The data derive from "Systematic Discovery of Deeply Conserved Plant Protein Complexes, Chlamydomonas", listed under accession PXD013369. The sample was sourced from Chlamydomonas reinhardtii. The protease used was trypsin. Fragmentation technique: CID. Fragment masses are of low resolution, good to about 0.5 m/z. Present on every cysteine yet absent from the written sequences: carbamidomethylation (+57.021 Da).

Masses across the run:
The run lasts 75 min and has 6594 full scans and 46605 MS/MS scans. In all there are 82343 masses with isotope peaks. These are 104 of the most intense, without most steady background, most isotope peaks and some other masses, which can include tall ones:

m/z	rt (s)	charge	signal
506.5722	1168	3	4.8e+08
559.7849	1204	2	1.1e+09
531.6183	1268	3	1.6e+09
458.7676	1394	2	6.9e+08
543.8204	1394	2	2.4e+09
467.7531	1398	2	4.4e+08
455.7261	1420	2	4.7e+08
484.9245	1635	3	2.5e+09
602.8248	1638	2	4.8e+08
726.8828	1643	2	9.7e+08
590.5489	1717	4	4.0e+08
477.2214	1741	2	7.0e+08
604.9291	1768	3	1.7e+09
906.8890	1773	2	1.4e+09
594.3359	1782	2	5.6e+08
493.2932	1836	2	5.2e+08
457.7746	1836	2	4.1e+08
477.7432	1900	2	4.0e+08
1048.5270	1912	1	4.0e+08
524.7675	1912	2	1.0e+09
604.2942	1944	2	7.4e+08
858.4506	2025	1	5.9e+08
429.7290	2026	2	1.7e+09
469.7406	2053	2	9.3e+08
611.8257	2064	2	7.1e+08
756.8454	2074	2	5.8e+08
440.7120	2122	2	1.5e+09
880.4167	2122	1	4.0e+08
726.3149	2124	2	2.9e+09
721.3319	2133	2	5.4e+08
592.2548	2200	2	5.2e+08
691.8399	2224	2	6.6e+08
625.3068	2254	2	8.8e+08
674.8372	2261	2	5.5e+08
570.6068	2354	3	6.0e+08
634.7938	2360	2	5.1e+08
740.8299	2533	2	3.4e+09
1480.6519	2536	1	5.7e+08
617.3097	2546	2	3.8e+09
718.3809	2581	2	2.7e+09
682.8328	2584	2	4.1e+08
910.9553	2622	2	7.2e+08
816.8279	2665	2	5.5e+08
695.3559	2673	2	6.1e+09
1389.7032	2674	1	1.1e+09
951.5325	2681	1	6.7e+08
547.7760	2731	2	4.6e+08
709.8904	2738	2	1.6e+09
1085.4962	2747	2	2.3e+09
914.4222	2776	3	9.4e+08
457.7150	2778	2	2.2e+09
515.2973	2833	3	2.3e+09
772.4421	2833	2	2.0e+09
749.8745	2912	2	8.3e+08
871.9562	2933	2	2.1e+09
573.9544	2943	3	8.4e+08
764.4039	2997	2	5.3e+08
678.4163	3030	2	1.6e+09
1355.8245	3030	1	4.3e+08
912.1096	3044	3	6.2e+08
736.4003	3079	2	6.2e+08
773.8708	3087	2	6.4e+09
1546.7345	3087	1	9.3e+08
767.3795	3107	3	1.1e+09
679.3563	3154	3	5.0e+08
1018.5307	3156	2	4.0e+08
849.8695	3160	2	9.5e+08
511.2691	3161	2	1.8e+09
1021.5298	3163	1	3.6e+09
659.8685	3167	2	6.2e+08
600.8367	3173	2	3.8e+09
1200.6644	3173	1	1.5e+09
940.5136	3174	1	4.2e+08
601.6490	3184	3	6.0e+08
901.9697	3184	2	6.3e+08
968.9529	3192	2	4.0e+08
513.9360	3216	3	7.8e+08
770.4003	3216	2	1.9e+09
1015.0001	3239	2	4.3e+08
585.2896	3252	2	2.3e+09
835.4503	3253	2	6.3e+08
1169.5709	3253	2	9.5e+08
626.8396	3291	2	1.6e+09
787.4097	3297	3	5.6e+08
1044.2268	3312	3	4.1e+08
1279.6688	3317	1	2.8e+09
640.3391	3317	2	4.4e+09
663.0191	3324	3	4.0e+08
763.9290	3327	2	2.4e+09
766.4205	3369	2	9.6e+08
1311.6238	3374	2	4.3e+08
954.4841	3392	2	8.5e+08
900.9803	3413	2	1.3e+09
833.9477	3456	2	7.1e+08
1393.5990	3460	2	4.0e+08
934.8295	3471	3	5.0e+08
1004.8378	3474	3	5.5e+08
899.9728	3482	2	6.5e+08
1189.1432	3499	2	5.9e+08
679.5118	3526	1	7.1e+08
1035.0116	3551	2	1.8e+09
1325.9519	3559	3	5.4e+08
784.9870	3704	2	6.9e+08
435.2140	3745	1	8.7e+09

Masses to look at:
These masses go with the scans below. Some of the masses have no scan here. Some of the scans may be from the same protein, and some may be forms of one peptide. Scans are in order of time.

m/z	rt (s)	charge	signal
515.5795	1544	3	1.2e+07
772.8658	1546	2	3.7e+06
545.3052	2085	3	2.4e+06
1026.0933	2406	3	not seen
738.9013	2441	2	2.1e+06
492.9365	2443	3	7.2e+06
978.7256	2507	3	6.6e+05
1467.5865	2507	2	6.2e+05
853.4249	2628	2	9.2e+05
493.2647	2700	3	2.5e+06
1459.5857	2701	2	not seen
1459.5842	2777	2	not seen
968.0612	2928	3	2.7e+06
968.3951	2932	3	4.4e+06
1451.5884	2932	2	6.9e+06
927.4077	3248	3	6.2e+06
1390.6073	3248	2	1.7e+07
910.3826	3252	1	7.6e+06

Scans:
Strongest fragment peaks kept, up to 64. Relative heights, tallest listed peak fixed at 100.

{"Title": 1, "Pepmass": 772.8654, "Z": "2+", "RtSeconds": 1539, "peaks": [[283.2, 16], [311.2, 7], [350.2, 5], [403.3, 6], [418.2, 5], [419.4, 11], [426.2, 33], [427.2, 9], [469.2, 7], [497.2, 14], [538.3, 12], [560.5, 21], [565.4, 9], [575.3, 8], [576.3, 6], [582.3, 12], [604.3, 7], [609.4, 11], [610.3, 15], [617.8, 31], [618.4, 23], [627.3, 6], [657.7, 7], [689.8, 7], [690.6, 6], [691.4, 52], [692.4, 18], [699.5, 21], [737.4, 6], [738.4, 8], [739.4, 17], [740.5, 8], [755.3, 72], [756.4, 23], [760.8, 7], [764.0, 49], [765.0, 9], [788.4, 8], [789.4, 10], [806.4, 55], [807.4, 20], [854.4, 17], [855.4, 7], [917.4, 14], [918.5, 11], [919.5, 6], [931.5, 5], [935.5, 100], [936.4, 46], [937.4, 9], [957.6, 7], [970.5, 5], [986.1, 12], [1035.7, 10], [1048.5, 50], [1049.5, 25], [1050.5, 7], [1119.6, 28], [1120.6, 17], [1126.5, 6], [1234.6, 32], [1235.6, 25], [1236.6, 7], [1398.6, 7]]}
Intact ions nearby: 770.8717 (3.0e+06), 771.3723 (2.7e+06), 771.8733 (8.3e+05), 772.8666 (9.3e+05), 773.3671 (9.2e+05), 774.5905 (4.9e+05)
Candidate sequences:
#1 FYDALEDSNASGKK (confident, 99%)
From: Uncharacterized protein (CHLRE_16g657550v5, A0A2K3CTA4)
Assigned peaks: y9 (935.5); y8 (806.4); y7 (691.4); y10 (1048.5); prec-H2O²⁺ (764.0); y9 13C (936.4); b3 (426.2); y12 (1234.6); y12²⁺ (617.8); y11 (1119.6); y10 13C (1049.5); y12 13C (1235.6); y13²⁺ (699.5); y11²⁺ (560.5); y8 13C (807.4); y7 13C (692.4); b6 (739.4); y11 13C (1120.6); b7 (854.4); a2 (283.2); b5 (610.3); b4 (497.2); y9-H2O (917.4); a5 (582.3); y4 (419.4); y8-NH3 (789.4); b3 13C (427.2); y8-H2O (788.4); b6 13C (740.5); b13 (1398.6); a4 (469.2); b2 (311.2); b7 13C (855.4); y6 (604.3); b10 (1126.5)

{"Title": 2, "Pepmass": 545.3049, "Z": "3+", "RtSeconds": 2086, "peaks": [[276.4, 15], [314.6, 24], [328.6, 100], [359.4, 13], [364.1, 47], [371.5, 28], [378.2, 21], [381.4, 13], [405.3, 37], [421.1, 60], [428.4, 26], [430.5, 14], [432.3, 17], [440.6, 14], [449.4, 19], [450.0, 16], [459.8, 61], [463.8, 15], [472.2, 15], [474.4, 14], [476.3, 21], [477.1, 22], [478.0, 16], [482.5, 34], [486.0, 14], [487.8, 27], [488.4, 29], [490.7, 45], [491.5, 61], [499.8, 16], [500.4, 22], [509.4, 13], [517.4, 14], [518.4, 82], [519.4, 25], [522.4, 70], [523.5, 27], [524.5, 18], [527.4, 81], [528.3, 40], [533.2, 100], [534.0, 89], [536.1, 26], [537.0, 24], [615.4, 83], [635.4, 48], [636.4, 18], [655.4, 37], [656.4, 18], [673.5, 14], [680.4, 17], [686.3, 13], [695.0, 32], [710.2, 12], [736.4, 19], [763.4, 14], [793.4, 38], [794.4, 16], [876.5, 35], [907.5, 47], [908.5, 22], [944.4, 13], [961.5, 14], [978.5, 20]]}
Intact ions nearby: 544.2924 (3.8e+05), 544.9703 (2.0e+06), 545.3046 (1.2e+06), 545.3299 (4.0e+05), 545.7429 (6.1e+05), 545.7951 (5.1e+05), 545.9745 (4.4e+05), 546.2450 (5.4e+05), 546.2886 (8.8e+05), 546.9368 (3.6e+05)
Candidate sequences:
#1 RITFHANGTIYALR isolated at M+1 (confident, 99%)
From: Uncharacterized protein (CHLRE_16g657550v5, A0A2K3CTA4)
Assigned peaks: b4 (518.4); y4 (522.4); b7²⁺ (421.1); y5 (635.4); b6²⁺ (364.1); y8 (907.5); y7 (793.4); b5 (655.4); b3 or b10³⁺ (371.5); y4 13C (523.5); b4 13C (519.4); y8 13C (908.5); y9 (978.5); y6 (736.4); b8²⁺ or b12³⁺ (449.4); y5 13C (636.4); b5 13C (656.4); y7 13C (794.4); b9²⁺ (499.8); b12²⁺ or y12-H2O²⁺ (673.5); y3 (359.4)

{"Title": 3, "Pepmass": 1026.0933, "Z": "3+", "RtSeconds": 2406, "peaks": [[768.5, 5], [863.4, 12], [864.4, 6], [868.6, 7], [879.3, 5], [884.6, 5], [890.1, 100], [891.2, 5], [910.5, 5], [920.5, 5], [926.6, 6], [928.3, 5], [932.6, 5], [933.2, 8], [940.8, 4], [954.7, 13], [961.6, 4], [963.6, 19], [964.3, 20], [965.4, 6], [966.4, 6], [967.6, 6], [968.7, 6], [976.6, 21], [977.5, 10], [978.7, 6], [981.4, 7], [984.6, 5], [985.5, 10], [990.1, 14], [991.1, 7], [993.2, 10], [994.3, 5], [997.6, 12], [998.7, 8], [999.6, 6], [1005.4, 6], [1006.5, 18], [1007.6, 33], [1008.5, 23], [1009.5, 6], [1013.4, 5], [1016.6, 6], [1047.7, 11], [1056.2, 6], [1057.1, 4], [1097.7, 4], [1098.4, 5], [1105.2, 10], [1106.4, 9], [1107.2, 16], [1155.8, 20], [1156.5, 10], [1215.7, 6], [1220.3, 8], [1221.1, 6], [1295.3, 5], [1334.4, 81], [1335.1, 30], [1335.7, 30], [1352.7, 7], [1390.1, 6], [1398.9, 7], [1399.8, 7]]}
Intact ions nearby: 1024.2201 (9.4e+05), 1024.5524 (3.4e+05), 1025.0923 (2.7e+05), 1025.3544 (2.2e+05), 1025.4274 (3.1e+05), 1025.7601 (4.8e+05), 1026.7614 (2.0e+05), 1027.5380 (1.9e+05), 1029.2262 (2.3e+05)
Candidate sequences:
#1 MFEPMETDDAGDEAGAEAATPETM[+15.9949]TERR isolated at M+2 (fairly confident, 90%)
From: Uncharacterized protein (CHLRE_16g657550v5, A0A2K3CTA4)
Assigned peaks: b17-H2O²⁺ or y25³⁺ (890.1); y25²⁺ (1334.4); y22²⁺ (1155.8); y19²⁺ (990.1); y18²⁺ (954.7); y20²⁺ (1047.7); y21²⁺ (1105.2); y23²⁺ (1220.3); y16²⁺ (868.6); b8 (981.4); y14²⁺ (768.5)

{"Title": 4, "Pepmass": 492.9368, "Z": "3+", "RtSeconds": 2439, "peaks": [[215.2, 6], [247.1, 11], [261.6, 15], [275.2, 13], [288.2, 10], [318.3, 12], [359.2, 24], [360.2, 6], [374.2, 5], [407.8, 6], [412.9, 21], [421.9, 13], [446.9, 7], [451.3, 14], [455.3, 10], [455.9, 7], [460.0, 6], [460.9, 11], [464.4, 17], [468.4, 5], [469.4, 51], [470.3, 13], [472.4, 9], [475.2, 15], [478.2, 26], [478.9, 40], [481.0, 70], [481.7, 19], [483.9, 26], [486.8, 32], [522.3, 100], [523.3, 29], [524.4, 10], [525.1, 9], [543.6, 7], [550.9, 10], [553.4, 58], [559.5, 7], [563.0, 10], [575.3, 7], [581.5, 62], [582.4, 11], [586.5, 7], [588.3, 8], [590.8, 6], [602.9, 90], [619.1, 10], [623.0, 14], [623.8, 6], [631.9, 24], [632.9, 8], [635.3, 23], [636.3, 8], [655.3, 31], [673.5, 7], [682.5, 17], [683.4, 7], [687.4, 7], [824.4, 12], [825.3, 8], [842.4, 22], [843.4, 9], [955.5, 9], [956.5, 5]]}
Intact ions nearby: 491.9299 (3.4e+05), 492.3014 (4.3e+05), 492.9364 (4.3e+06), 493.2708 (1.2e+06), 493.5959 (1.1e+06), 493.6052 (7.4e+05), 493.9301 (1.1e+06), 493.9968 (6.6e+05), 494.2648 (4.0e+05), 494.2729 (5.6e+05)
Candidate sequences:
#1 ITFHANGTIYALR (confident, 99%)
From: Uncharacterized protein (CHLRE_16g657550v5, A0A2K3CTA4)
Assigned peaks: y4 (522.3); b9-H2O²⁺ (469.4); prec-H2O³⁺ (486.8); y4 13C (523.3); b9²⁺ (478.2); y3 (359.2); y11²⁺ (631.9); y5 (635.3); b8 (842.4); b8-H2O²⁺ (412.9); y12²⁺ (682.5); b8²⁺ or y11³⁺ (421.9); b8-H2O (824.4); y5²⁺ (318.3); y2 (288.2); b10-H2O²⁺ (550.9); b9 (955.5); b8 13C (843.4); b8-H2O 13C (825.3); y5 13C (636.3); b11-H2O²⁺ (586.5); y12-H2O²⁺ (673.5); b2 (215.2); y3 13C (360.2); b9 13C (956.5)

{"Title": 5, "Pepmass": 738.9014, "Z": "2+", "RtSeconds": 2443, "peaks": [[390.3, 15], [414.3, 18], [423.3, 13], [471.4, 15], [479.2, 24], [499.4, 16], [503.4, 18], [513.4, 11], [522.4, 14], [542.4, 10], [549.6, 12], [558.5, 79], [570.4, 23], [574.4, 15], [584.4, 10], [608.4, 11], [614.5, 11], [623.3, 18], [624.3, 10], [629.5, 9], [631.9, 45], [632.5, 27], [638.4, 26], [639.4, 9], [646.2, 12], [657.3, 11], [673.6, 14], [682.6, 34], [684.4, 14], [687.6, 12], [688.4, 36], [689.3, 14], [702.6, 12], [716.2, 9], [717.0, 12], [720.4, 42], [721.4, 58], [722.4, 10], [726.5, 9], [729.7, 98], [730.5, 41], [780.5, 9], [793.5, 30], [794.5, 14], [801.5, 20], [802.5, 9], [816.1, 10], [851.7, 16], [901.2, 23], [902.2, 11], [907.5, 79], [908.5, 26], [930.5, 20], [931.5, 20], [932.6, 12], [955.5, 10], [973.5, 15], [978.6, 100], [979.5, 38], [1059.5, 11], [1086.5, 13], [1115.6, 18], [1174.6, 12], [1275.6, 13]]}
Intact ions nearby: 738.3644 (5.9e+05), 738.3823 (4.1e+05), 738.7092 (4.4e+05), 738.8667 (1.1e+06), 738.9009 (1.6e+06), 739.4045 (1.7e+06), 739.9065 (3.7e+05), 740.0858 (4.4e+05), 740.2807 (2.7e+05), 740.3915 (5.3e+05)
The same neutral mass as scan 4, at another charge and at about the same time. The peaks in common include scan 4's b9, y4, y11²⁺ and y12²⁺.
Candidate sequences:
#1 ITFHANGTIYALR (confident, 99%)
From: Uncharacterized protein (CHLRE_16g657550v5, A0A2K3CTA4)
Assigned peaks: y9 (978.6); prec-H2O²⁺ (729.7); y10²⁺ (558.5); y8 (907.5); y11²⁺ (631.9); y9 13C (979.5); y12²⁺ (682.6); y7 (793.5); y8 13C (908.5); b5 (570.4); y10 (1115.6); b4 (499.4); a4 (471.4); y7 13C (794.5); b6 (684.4); y4 (522.4); b9 (955.5); a5 (542.4)

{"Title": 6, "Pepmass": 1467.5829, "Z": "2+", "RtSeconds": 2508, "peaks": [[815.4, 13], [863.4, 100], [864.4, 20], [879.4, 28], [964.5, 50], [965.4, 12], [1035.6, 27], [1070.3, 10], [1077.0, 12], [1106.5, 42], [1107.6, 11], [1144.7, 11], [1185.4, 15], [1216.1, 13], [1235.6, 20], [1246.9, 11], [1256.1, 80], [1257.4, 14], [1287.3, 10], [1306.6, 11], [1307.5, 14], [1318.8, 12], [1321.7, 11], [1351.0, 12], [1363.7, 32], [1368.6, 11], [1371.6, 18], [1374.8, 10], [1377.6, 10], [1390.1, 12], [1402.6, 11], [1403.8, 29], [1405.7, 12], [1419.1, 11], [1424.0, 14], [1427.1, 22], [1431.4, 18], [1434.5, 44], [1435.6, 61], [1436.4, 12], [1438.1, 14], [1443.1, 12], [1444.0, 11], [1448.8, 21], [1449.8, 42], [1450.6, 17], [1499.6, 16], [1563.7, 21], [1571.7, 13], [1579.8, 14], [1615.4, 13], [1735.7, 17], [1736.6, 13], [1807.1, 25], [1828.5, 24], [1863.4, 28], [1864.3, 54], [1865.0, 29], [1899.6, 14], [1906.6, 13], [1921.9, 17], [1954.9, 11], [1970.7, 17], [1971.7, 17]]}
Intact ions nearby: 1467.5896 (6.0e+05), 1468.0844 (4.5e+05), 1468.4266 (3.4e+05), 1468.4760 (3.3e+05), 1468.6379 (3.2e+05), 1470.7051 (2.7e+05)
Candidate sequences:
#1 M[+15.9949]FEPM[+15.9949]ETDDAGDEAGAEAATPETMTER (confident, 99%)
From: Uncharacterized protein (CHLRE_16g657550v5, A0A2K3CTA4)
Assigned peaks: y7 (863.4); y24²⁺ (1256.1); y8 (964.5); y10 (1106.5); y13 (1363.7); y9 (1035.6); y15 (1563.7); y7 13C (864.4); y11 (1235.6); b12 (1371.6); b19 (1970.7); y19 (1921.9); b19 13C (1971.7); y17 (1735.7); b18 (1899.6); y17 13C (1736.6); b14 (1571.7); y8 13C (965.4); y10 13C (1107.6); y12 (1306.6)

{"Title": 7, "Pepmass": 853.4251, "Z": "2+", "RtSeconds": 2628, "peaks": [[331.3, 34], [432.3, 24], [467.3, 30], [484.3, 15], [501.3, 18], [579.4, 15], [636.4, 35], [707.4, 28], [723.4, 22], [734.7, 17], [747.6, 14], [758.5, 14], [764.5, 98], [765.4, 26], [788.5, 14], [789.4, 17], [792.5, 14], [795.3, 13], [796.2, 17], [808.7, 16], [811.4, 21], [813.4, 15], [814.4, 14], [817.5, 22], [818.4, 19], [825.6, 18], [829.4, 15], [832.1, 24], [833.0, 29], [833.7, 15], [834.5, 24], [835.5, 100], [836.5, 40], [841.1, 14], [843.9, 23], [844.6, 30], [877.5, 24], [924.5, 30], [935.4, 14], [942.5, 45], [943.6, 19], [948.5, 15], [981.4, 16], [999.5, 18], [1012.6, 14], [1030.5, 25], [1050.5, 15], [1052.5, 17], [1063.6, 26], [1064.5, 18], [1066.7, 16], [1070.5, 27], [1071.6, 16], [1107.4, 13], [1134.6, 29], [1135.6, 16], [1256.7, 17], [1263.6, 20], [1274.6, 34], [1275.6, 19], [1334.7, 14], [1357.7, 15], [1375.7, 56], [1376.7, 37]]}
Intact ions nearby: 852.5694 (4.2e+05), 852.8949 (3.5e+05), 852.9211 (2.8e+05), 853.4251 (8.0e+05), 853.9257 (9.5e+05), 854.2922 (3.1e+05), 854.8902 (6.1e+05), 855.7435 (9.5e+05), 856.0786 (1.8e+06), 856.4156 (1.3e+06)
Candidate sequences:
#1 GTAAAAEADALGAGFTPSK (confident, 99%)
From: Uncharacterized protein (CHLRE_16g657550v5, A0A2K3CTA4)
Assigned peaks: y8 (764.5); b16 (1375.7); b11 (942.5); b16 13C (1376.7); y6 (636.4); b15 (1274.6); y3 (331.3); b11-H2O (924.5); prec-H2O²⁺ (844.6); y12 (1134.6); y7 (707.4); b13 (1070.5); y11 (1063.6); y8 13C (765.4); y9 (877.5); y4 (432.3); b10-H2O (811.4); y13 (1263.6); b11 13C (943.6); b15 13C (1275.6); b12 (999.5); y11 13C (1064.5); b15-H2O (1256.7); b13-H2O (1052.5); b13 13C (1071.6); b12-H2O (981.4); y12 13C (1135.6); y10 (948.5); b10 (829.4); b16-H2O (1357.7); y5 (579.4); y14 (1334.7); b9 (758.5)

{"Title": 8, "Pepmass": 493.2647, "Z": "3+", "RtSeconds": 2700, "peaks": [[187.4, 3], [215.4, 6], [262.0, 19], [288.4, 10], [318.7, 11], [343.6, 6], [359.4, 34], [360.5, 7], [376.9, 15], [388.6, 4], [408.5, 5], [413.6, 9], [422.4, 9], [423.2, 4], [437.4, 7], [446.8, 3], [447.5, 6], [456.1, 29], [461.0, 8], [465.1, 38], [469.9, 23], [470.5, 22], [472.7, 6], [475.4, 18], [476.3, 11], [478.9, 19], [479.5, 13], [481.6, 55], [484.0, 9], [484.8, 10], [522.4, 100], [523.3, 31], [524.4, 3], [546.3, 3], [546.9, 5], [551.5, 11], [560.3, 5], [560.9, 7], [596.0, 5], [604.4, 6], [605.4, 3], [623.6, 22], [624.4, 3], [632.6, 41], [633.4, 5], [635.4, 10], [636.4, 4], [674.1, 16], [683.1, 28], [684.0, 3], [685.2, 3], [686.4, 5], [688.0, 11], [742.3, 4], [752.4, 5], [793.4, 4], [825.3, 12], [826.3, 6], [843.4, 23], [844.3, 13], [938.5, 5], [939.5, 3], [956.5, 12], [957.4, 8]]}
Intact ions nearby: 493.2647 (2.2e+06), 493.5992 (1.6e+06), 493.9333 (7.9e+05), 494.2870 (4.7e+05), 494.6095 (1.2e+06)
Against scan 4, this peptide measures about 0.98 Da heavier. The peaks in common include scan 4's b2, y2, y3, y4 and y5.
Candidate sequences:
#1 ITFHAN[+0.9840]GTIYALR (fairly confident, 95%)
From: Uncharacterized protein (CHLRE_16g657550v5, A0A2K3CTA4)
Assigned peaks: y4 (522.4); y11²⁺ (632.6); y3 (359.4); y4 13C (523.3); y12²⁺ (683.1); b9-H2O²⁺ (469.9); b8 (843.4); y11-H2O²⁺ (623.6); y4²⁺ (262.0); b9²⁺ (478.9); y12-H2O²⁺ (674.1); b8 13C (844.3); b8-H2O (825.3); b9 (956.5); b10-H2O²⁺ (551.5); y5 (635.4); y2 (288.4); b8²⁺ (422.4); b9 13C (957.4); y3 13C (360.5); b8-H2O 13C (826.3); b2 (215.4); b9-H2O (938.5); b11²⁺ (596.0); b10²⁺ (560.3); b7 (742.3); y5 13C (636.4); y7 (793.4); b9-H2O 13C (939.5); b6 (685.2)

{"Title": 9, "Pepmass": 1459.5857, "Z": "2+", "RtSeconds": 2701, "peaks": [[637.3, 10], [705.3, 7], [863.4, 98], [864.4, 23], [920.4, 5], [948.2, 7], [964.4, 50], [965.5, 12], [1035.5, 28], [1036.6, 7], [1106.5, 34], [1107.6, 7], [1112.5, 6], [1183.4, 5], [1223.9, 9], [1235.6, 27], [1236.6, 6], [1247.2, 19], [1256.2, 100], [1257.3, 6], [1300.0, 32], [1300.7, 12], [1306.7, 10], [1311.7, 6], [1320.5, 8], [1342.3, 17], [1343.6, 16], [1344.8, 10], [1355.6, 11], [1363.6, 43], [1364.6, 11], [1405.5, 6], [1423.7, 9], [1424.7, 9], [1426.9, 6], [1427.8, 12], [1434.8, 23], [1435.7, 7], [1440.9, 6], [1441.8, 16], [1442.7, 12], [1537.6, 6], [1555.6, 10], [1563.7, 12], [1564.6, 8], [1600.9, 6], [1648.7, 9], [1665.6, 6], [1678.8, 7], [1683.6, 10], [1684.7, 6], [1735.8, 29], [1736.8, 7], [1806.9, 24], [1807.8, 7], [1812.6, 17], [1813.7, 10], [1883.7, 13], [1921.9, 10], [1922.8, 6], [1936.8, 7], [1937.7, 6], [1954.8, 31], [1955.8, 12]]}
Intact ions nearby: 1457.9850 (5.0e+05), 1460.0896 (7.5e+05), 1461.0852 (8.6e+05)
Compared with scan 6, the neutral mass is about 15.99 Da lighter. Recurring here: that scan's y10, y11, y12, y13, y15, y17, y19 and y24²⁺. Moved by the same mass: scan 6's b12 to 1355.6, b14 to 1555.6, b18 to 1883.7, b19 to 1954.8.
Candidate sequences:
#1 MFEPM[+15.9949]ETDDAGDEAGAEAATPETMTER (confident, 98%)
From: Uncharacterized protein (CHLRE_16g657550v5, A0A2K3CTA4)
Assigned peaks: y24²⁺ (1256.2); y7 (863.4); y8 (964.4); y13 (1363.6); y10 (1106.5); b19 (1954.8); y17 (1735.8); y9 (1035.5); y11 (1235.6); y18 (1806.9); y14 (1434.8); y24-H2O²⁺ (1247.2); b17 (1812.6); b18 (1883.7); y15 (1563.7); b19 13C (1955.8); y8 13C (965.5); b12 (1355.6); y13 13C (1364.6); b16 (1683.6); y12 (1306.7); y19 (1921.9); b14 (1555.6); y5 (637.3); b17 13C (1813.7); y15 13C (1564.6); y25²⁺ (1320.5); y16 (1678.8); y10 13C (1107.6); y17 13C (1736.8); y9 13C (1036.6); b19-H2O (1936.8); y18 13C (1807.8); y14 13C (1435.7); y25-H2O²⁺ (1311.7); b9 (1112.5); y19 13C (1922.8); b14-H2O (1537.6); b19-H2O 13C (1937.7); b16-H2O (1665.6); b16 13C (1684.7); y11 13C (1236.6); b10 (1183.4)

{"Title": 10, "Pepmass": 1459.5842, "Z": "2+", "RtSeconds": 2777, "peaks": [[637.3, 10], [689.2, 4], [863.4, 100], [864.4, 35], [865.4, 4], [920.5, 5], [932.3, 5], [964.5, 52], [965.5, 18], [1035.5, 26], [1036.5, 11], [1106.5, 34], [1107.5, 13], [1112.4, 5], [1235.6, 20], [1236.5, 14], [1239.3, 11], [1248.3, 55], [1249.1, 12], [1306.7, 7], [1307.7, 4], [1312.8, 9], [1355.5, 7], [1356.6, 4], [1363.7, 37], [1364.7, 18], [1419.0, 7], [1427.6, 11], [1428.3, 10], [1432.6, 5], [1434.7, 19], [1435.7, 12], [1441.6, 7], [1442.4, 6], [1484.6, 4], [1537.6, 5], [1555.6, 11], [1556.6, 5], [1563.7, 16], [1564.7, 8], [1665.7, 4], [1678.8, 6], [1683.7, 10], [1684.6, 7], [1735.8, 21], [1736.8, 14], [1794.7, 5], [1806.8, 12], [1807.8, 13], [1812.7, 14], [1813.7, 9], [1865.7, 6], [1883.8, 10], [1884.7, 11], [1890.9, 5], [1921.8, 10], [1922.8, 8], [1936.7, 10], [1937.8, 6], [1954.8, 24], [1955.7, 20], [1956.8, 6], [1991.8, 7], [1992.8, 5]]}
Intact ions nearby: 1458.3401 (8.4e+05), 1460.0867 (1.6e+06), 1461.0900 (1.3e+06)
The same precursor as scan 9. A modification may sit on another residue here, which would move the fragments between the two sites. Recurring here: scan 9's y12, y13, y14, y15, y16, y17, y18 and y19.
Candidate sequences:
#1 M[+15.9949]FEPMETDDAGDEAGAEAATPETMTER (tentative, 55%)
#2 MFEPM[+15.9949]ETDDAGDEAGAEAATPETMTER (tentative, 45%)
From: Uncharacterized protein (CHLRE_16g657550v5, A0A2K3CTA4)
Assigned peaks, taking the likeliest candidate: y7 (863.4); y24²⁺ (1248.3); y8 (964.5); y13 (1363.7); y7 13C (864.4); y10 (1106.5); y9 (1035.5); b19 (1954.8); y17 (1735.8); b19 13C (1955.7); y11 (1235.6); y14 (1434.7); y8 13C (965.5); y13 13C (1364.7); y15 (1563.7); y17 13C (1736.8); b17 (1812.7); y11 13C (1236.5); y10 13C (1107.5); y18 13C (1807.8); y18 (1806.8); y14 13C (1435.7); b14 (1555.6); b18 13C (1884.7); y9 13C (1036.5); y19 (1921.8); b18 (1883.8); y5 (637.3); b16 (1683.7); b19-H2O (1936.7); y25²⁺ (1312.8); b17 13C (1813.7); y19 13C (1922.8); y15 13C (1564.7); y12 (1306.7); b16 13C (1684.6); b12 (1355.5); y16 (1678.8); b19-H2O 13C (1937.8); b18-H2O (1865.7); b9 (1112.4); b14 13C (1556.6); b17-H2O (1794.7); b14-H2O (1537.6); b12 13C (1356.6); y12 13C (1307.7); b16-H2O (1665.7); b13 (1484.6)

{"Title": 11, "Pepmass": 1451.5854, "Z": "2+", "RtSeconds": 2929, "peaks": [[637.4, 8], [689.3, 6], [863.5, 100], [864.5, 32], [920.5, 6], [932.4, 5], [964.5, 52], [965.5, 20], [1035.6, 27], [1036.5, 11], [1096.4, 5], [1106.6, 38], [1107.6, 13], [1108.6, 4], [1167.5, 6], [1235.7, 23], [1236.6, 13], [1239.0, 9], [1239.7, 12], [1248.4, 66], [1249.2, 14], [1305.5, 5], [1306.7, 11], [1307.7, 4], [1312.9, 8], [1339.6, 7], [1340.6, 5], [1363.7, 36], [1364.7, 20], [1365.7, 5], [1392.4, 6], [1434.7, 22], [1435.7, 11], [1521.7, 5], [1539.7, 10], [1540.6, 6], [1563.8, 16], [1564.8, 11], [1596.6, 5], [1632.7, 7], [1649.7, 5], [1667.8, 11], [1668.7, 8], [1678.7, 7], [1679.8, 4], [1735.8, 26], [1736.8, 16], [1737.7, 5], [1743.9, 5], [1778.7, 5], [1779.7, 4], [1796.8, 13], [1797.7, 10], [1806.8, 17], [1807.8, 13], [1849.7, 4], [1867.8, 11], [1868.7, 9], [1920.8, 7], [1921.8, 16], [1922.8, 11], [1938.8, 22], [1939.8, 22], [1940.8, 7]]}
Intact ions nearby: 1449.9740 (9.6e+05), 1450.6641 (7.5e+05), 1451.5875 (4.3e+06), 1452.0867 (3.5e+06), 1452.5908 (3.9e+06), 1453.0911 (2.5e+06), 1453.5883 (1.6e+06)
Against scan 9, this peptide measures about 16.00 Da lighter. Shared peaks include scan 9's y12, y13, y14, y15, y16, y17, y18 and y19. Shifted by that mass: that scan's b9 to 1096.4, b10 to 1167.5, b12 to 1339.6, b14 to 1539.7, b16 to 1667.8.
Candidate sequences:
#1 MFEPMETDDAGDEAGAEAATPETMTER (confident, 99%)
From: Uncharacterized protein (CHLRE_16g657550v5, A0A2K3CTA4)
Assigned peaks: y7 (863.5); y24²⁺ (1248.4); y8 (964.5); y10 (1106.6); y13 (1363.7); y7 13C (864.5); y9 (1035.6); y17 (1735.8); y11 (1235.7); b19 13C (1939.8); y14 (1434.7); b19 (1938.8); y8 13C (965.5); y13 13C (1364.7); y18 (1806.8); y19 (1921.8); y17 13C (1736.8); y15 (1563.8); y18 13C (1807.8); y10 13C (1107.6); y11 13C (1236.6); b17 (1796.8); y19 13C (1922.8); y12 (1306.7); y14 13C (1435.7); b18 (1867.8); y15 13C (1564.8); y9 13C (1036.5); b16 (1667.8); b17 13C (1797.7); b14 (1539.7); b18 13C (1868.7); y5 (637.4); y25²⁺ (1312.9); b16 13C (1668.7); b19-H2O (1920.8); y16 (1678.7); b12 (1339.6); b14 13C (1540.6); b10 (1167.5); b17-H2O (1778.7); b14-H2O (1521.7); b15 (1596.6); b9 (1096.4); b16-H2O (1649.7); b12 13C (1340.6); y12 13C (1307.7); b17-H2O 13C (1779.7); b18-H2O (1849.7); y16 13C (1679.8)

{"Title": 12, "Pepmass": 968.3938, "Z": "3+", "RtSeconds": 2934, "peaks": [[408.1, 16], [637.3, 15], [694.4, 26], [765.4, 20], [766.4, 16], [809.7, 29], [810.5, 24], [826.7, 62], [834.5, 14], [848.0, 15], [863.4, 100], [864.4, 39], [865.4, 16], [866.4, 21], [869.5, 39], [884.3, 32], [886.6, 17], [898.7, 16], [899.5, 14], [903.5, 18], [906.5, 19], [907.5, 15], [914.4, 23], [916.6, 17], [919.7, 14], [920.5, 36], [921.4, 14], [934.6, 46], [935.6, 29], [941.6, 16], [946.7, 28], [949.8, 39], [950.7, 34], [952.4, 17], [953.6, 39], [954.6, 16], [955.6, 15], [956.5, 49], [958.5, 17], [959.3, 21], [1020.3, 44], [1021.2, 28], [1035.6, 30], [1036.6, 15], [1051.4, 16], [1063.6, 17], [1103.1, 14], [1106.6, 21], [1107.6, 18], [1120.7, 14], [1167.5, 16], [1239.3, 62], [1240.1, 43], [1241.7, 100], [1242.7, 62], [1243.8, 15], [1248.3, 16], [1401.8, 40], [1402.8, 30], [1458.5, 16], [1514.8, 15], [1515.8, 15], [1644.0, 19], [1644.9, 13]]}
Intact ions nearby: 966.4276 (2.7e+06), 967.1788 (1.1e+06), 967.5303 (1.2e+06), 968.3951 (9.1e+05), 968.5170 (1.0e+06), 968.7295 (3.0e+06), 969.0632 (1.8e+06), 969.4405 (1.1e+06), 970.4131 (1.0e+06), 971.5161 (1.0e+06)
Candidate sequences:
#1 MFEPMETDDAGDEAGAEAATPETMTER isolated at M+1 (fairly confident, 90%)
From: Uncharacterized protein (CHLRE_16g657550v5, A0A2K3CTA4)
Assigned peaks: y7 (863.4); b18²⁺ (934.6); b20²⁺ (1020.3); y7 13C (864.4); y9 (1035.6); b7 (866.4); y10 (1106.6); b6 (765.4); y10 13C (1107.6); y19-H2O²⁺ (952.4); b10 (1167.5); y24²⁺ (1248.3); b3 (408.1); y9 13C (1036.6); y5 (637.3); b16²⁺ (834.5)

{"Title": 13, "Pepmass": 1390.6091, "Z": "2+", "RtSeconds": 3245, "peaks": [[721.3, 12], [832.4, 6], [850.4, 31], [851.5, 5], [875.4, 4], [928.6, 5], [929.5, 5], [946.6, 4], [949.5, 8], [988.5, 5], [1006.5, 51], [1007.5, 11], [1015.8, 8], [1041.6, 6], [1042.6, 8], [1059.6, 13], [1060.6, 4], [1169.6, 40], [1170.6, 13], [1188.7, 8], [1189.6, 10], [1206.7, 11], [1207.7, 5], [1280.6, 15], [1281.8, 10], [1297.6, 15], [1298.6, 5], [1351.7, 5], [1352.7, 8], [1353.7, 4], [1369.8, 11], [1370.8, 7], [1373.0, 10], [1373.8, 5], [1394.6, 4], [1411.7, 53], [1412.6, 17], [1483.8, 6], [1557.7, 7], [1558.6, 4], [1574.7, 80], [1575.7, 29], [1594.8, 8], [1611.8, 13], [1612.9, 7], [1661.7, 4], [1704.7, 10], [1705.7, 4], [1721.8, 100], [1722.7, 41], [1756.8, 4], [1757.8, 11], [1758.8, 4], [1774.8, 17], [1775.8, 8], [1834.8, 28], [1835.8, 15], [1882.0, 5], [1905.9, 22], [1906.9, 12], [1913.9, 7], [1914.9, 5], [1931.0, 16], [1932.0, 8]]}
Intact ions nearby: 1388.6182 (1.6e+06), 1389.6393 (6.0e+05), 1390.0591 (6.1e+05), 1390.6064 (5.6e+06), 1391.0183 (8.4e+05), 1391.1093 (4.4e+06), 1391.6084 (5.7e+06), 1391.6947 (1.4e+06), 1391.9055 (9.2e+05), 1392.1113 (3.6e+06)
Candidate sequences:
#1 AFGEQLNDALFYNQYGVENDDDSR (confident, 99%)
From: Uncharacterized protein (CHLRE_16g657550v5, A0A2K3CTA4)
Assigned peaks: y14 (1721.8); y13 (1574.7); y12 (1411.7); y9 (1006.5); y14 13C (1722.7); y10 (1169.6); y7 (850.4); y13 13C (1575.7); y15 (1834.8); y16 (1905.9); b15 (1774.8); y12 13C (1412.6); b17 (1931.0); y11 (1297.6); y15 13C (1835.8); y11-NH3 (1280.6); b10 (1059.6); y10 13C (1170.6); b14 (1611.8); y6 (721.3); y16 13C (1906.9); b12 (1369.8); b15-NH3 (1757.8); b11 (1206.7); y9 13C (1007.5); y14-NH3 (1704.7); b11-NH3 (1189.6); b12-NH3 (1352.7); b14-NH3 (1594.8); b17 13C (1932.0); b11-H2O (1188.7); b15 13C (1775.8); y8 (949.5); b10-NH3 (1042.6); y13-NH3 (1557.7); b17-NH3 (1913.9); b14 13C (1612.9); b12 13C (1370.8); y7-H2O (832.4); b13 (1483.8); b10-H2O (1041.6); b11 13C (1207.7); y11 13C (1298.6); b9-NH3 (929.5); y7 13C (851.5); y9-H2O (988.5); b12-H2O (1351.7); b9-H2O (928.6); b17-NH3 13C (1914.9); y12-NH3 (1394.6); b15-NH3 13C (1758.8); y13-NH3 13C (1558.6); b10 13C (1060.6); b9 (946.6); b8 (875.4); y14-NH3 13C (1705.7); b15-H2O (1756.8); b12-NH3 13C (1353.7)

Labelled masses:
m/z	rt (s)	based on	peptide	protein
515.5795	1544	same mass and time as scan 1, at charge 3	FYDALEDSNASGKK	Uncharacterized protein (A0A2K3CTA4)
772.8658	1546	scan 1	FYDALEDSNASGKK	Uncharacterized protein (A0A2K3CTA4)
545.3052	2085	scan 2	RITFHANGTIYALR isolated at M+1	Uncharacterized protein (A0A2K3CTA4)
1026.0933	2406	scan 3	MFEPMETDDAGDEAGAEAATPETM[+15.9949]TERR isolated at M+2	Uncharacterized protein (A0A2K3CTA4)
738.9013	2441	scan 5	ITFHANGTIYALR	Uncharacterized protein (A0A2K3CTA4)
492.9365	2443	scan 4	ITFHANGTIYALR	Uncharacterized protein (A0A2K3CTA4)
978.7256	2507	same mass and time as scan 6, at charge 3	M[+15.9949]FEPM[+15.9949]ETDDAGDEAGAEAATPETMTER	Uncharacterized protein (A0A2K3CTA4)
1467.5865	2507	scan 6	M[+15.9949]FEPM[+15.9949]ETDDAGDEAGAEAATPETMTER	Uncharacterized protein (A0A2K3CTA4)
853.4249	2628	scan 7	GTAAAAEADALGAGFTPSK	Uncharacterized protein (A0A2K3CTA4)
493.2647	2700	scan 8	ITFHAN[+0.9840]GTIYALR	Uncharacterized protein (A0A2K3CTA4)
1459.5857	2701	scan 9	MFEPM[+15.9949]ETDDAGDEAGAEAATPETMTER	Uncharacterized protein (A0A2K3CTA4)
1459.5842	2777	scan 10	M[+15.9949]FEPMETDDAGDEAGAEAATPETMTER (site uncertain)	Uncharacterized protein (A0A2K3CTA4)
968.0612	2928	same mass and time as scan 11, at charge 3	MFEPMETDDAGDEAGAEAATPETMTER	Uncharacterized protein (A0A2K3CTA4)
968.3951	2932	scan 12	MFEPMETDDAGDEAGAEAATPETMTER isolated at M+1	Uncharacterized protein (A0A2K3CTA4)
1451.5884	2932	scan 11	MFEPMETDDAGDEAGAEAATPETMTER	Uncharacterized protein (A0A2K3CTA4)
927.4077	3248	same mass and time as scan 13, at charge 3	AFGEQLNDALFYNQYGVENDDDSR	Uncharacterized protein (A0A2K3CTA4)
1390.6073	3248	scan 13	AFGEQLNDALFYNQYGVENDDDSR	Uncharacterized protein (A0A2K3CTA4)
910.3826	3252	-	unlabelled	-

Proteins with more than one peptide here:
- Scans 1, 2, 3, 4, 5, 6, 7, 8, 9, 10, 11, 12 and 13: 7 peptides of Uncharacterized protein (CHLRE_16g657550v5, A0A2K3CTA4). These scans cover residues 61-74, 103-116, 125-148, 167-194 and 263-281 of its 588 residues.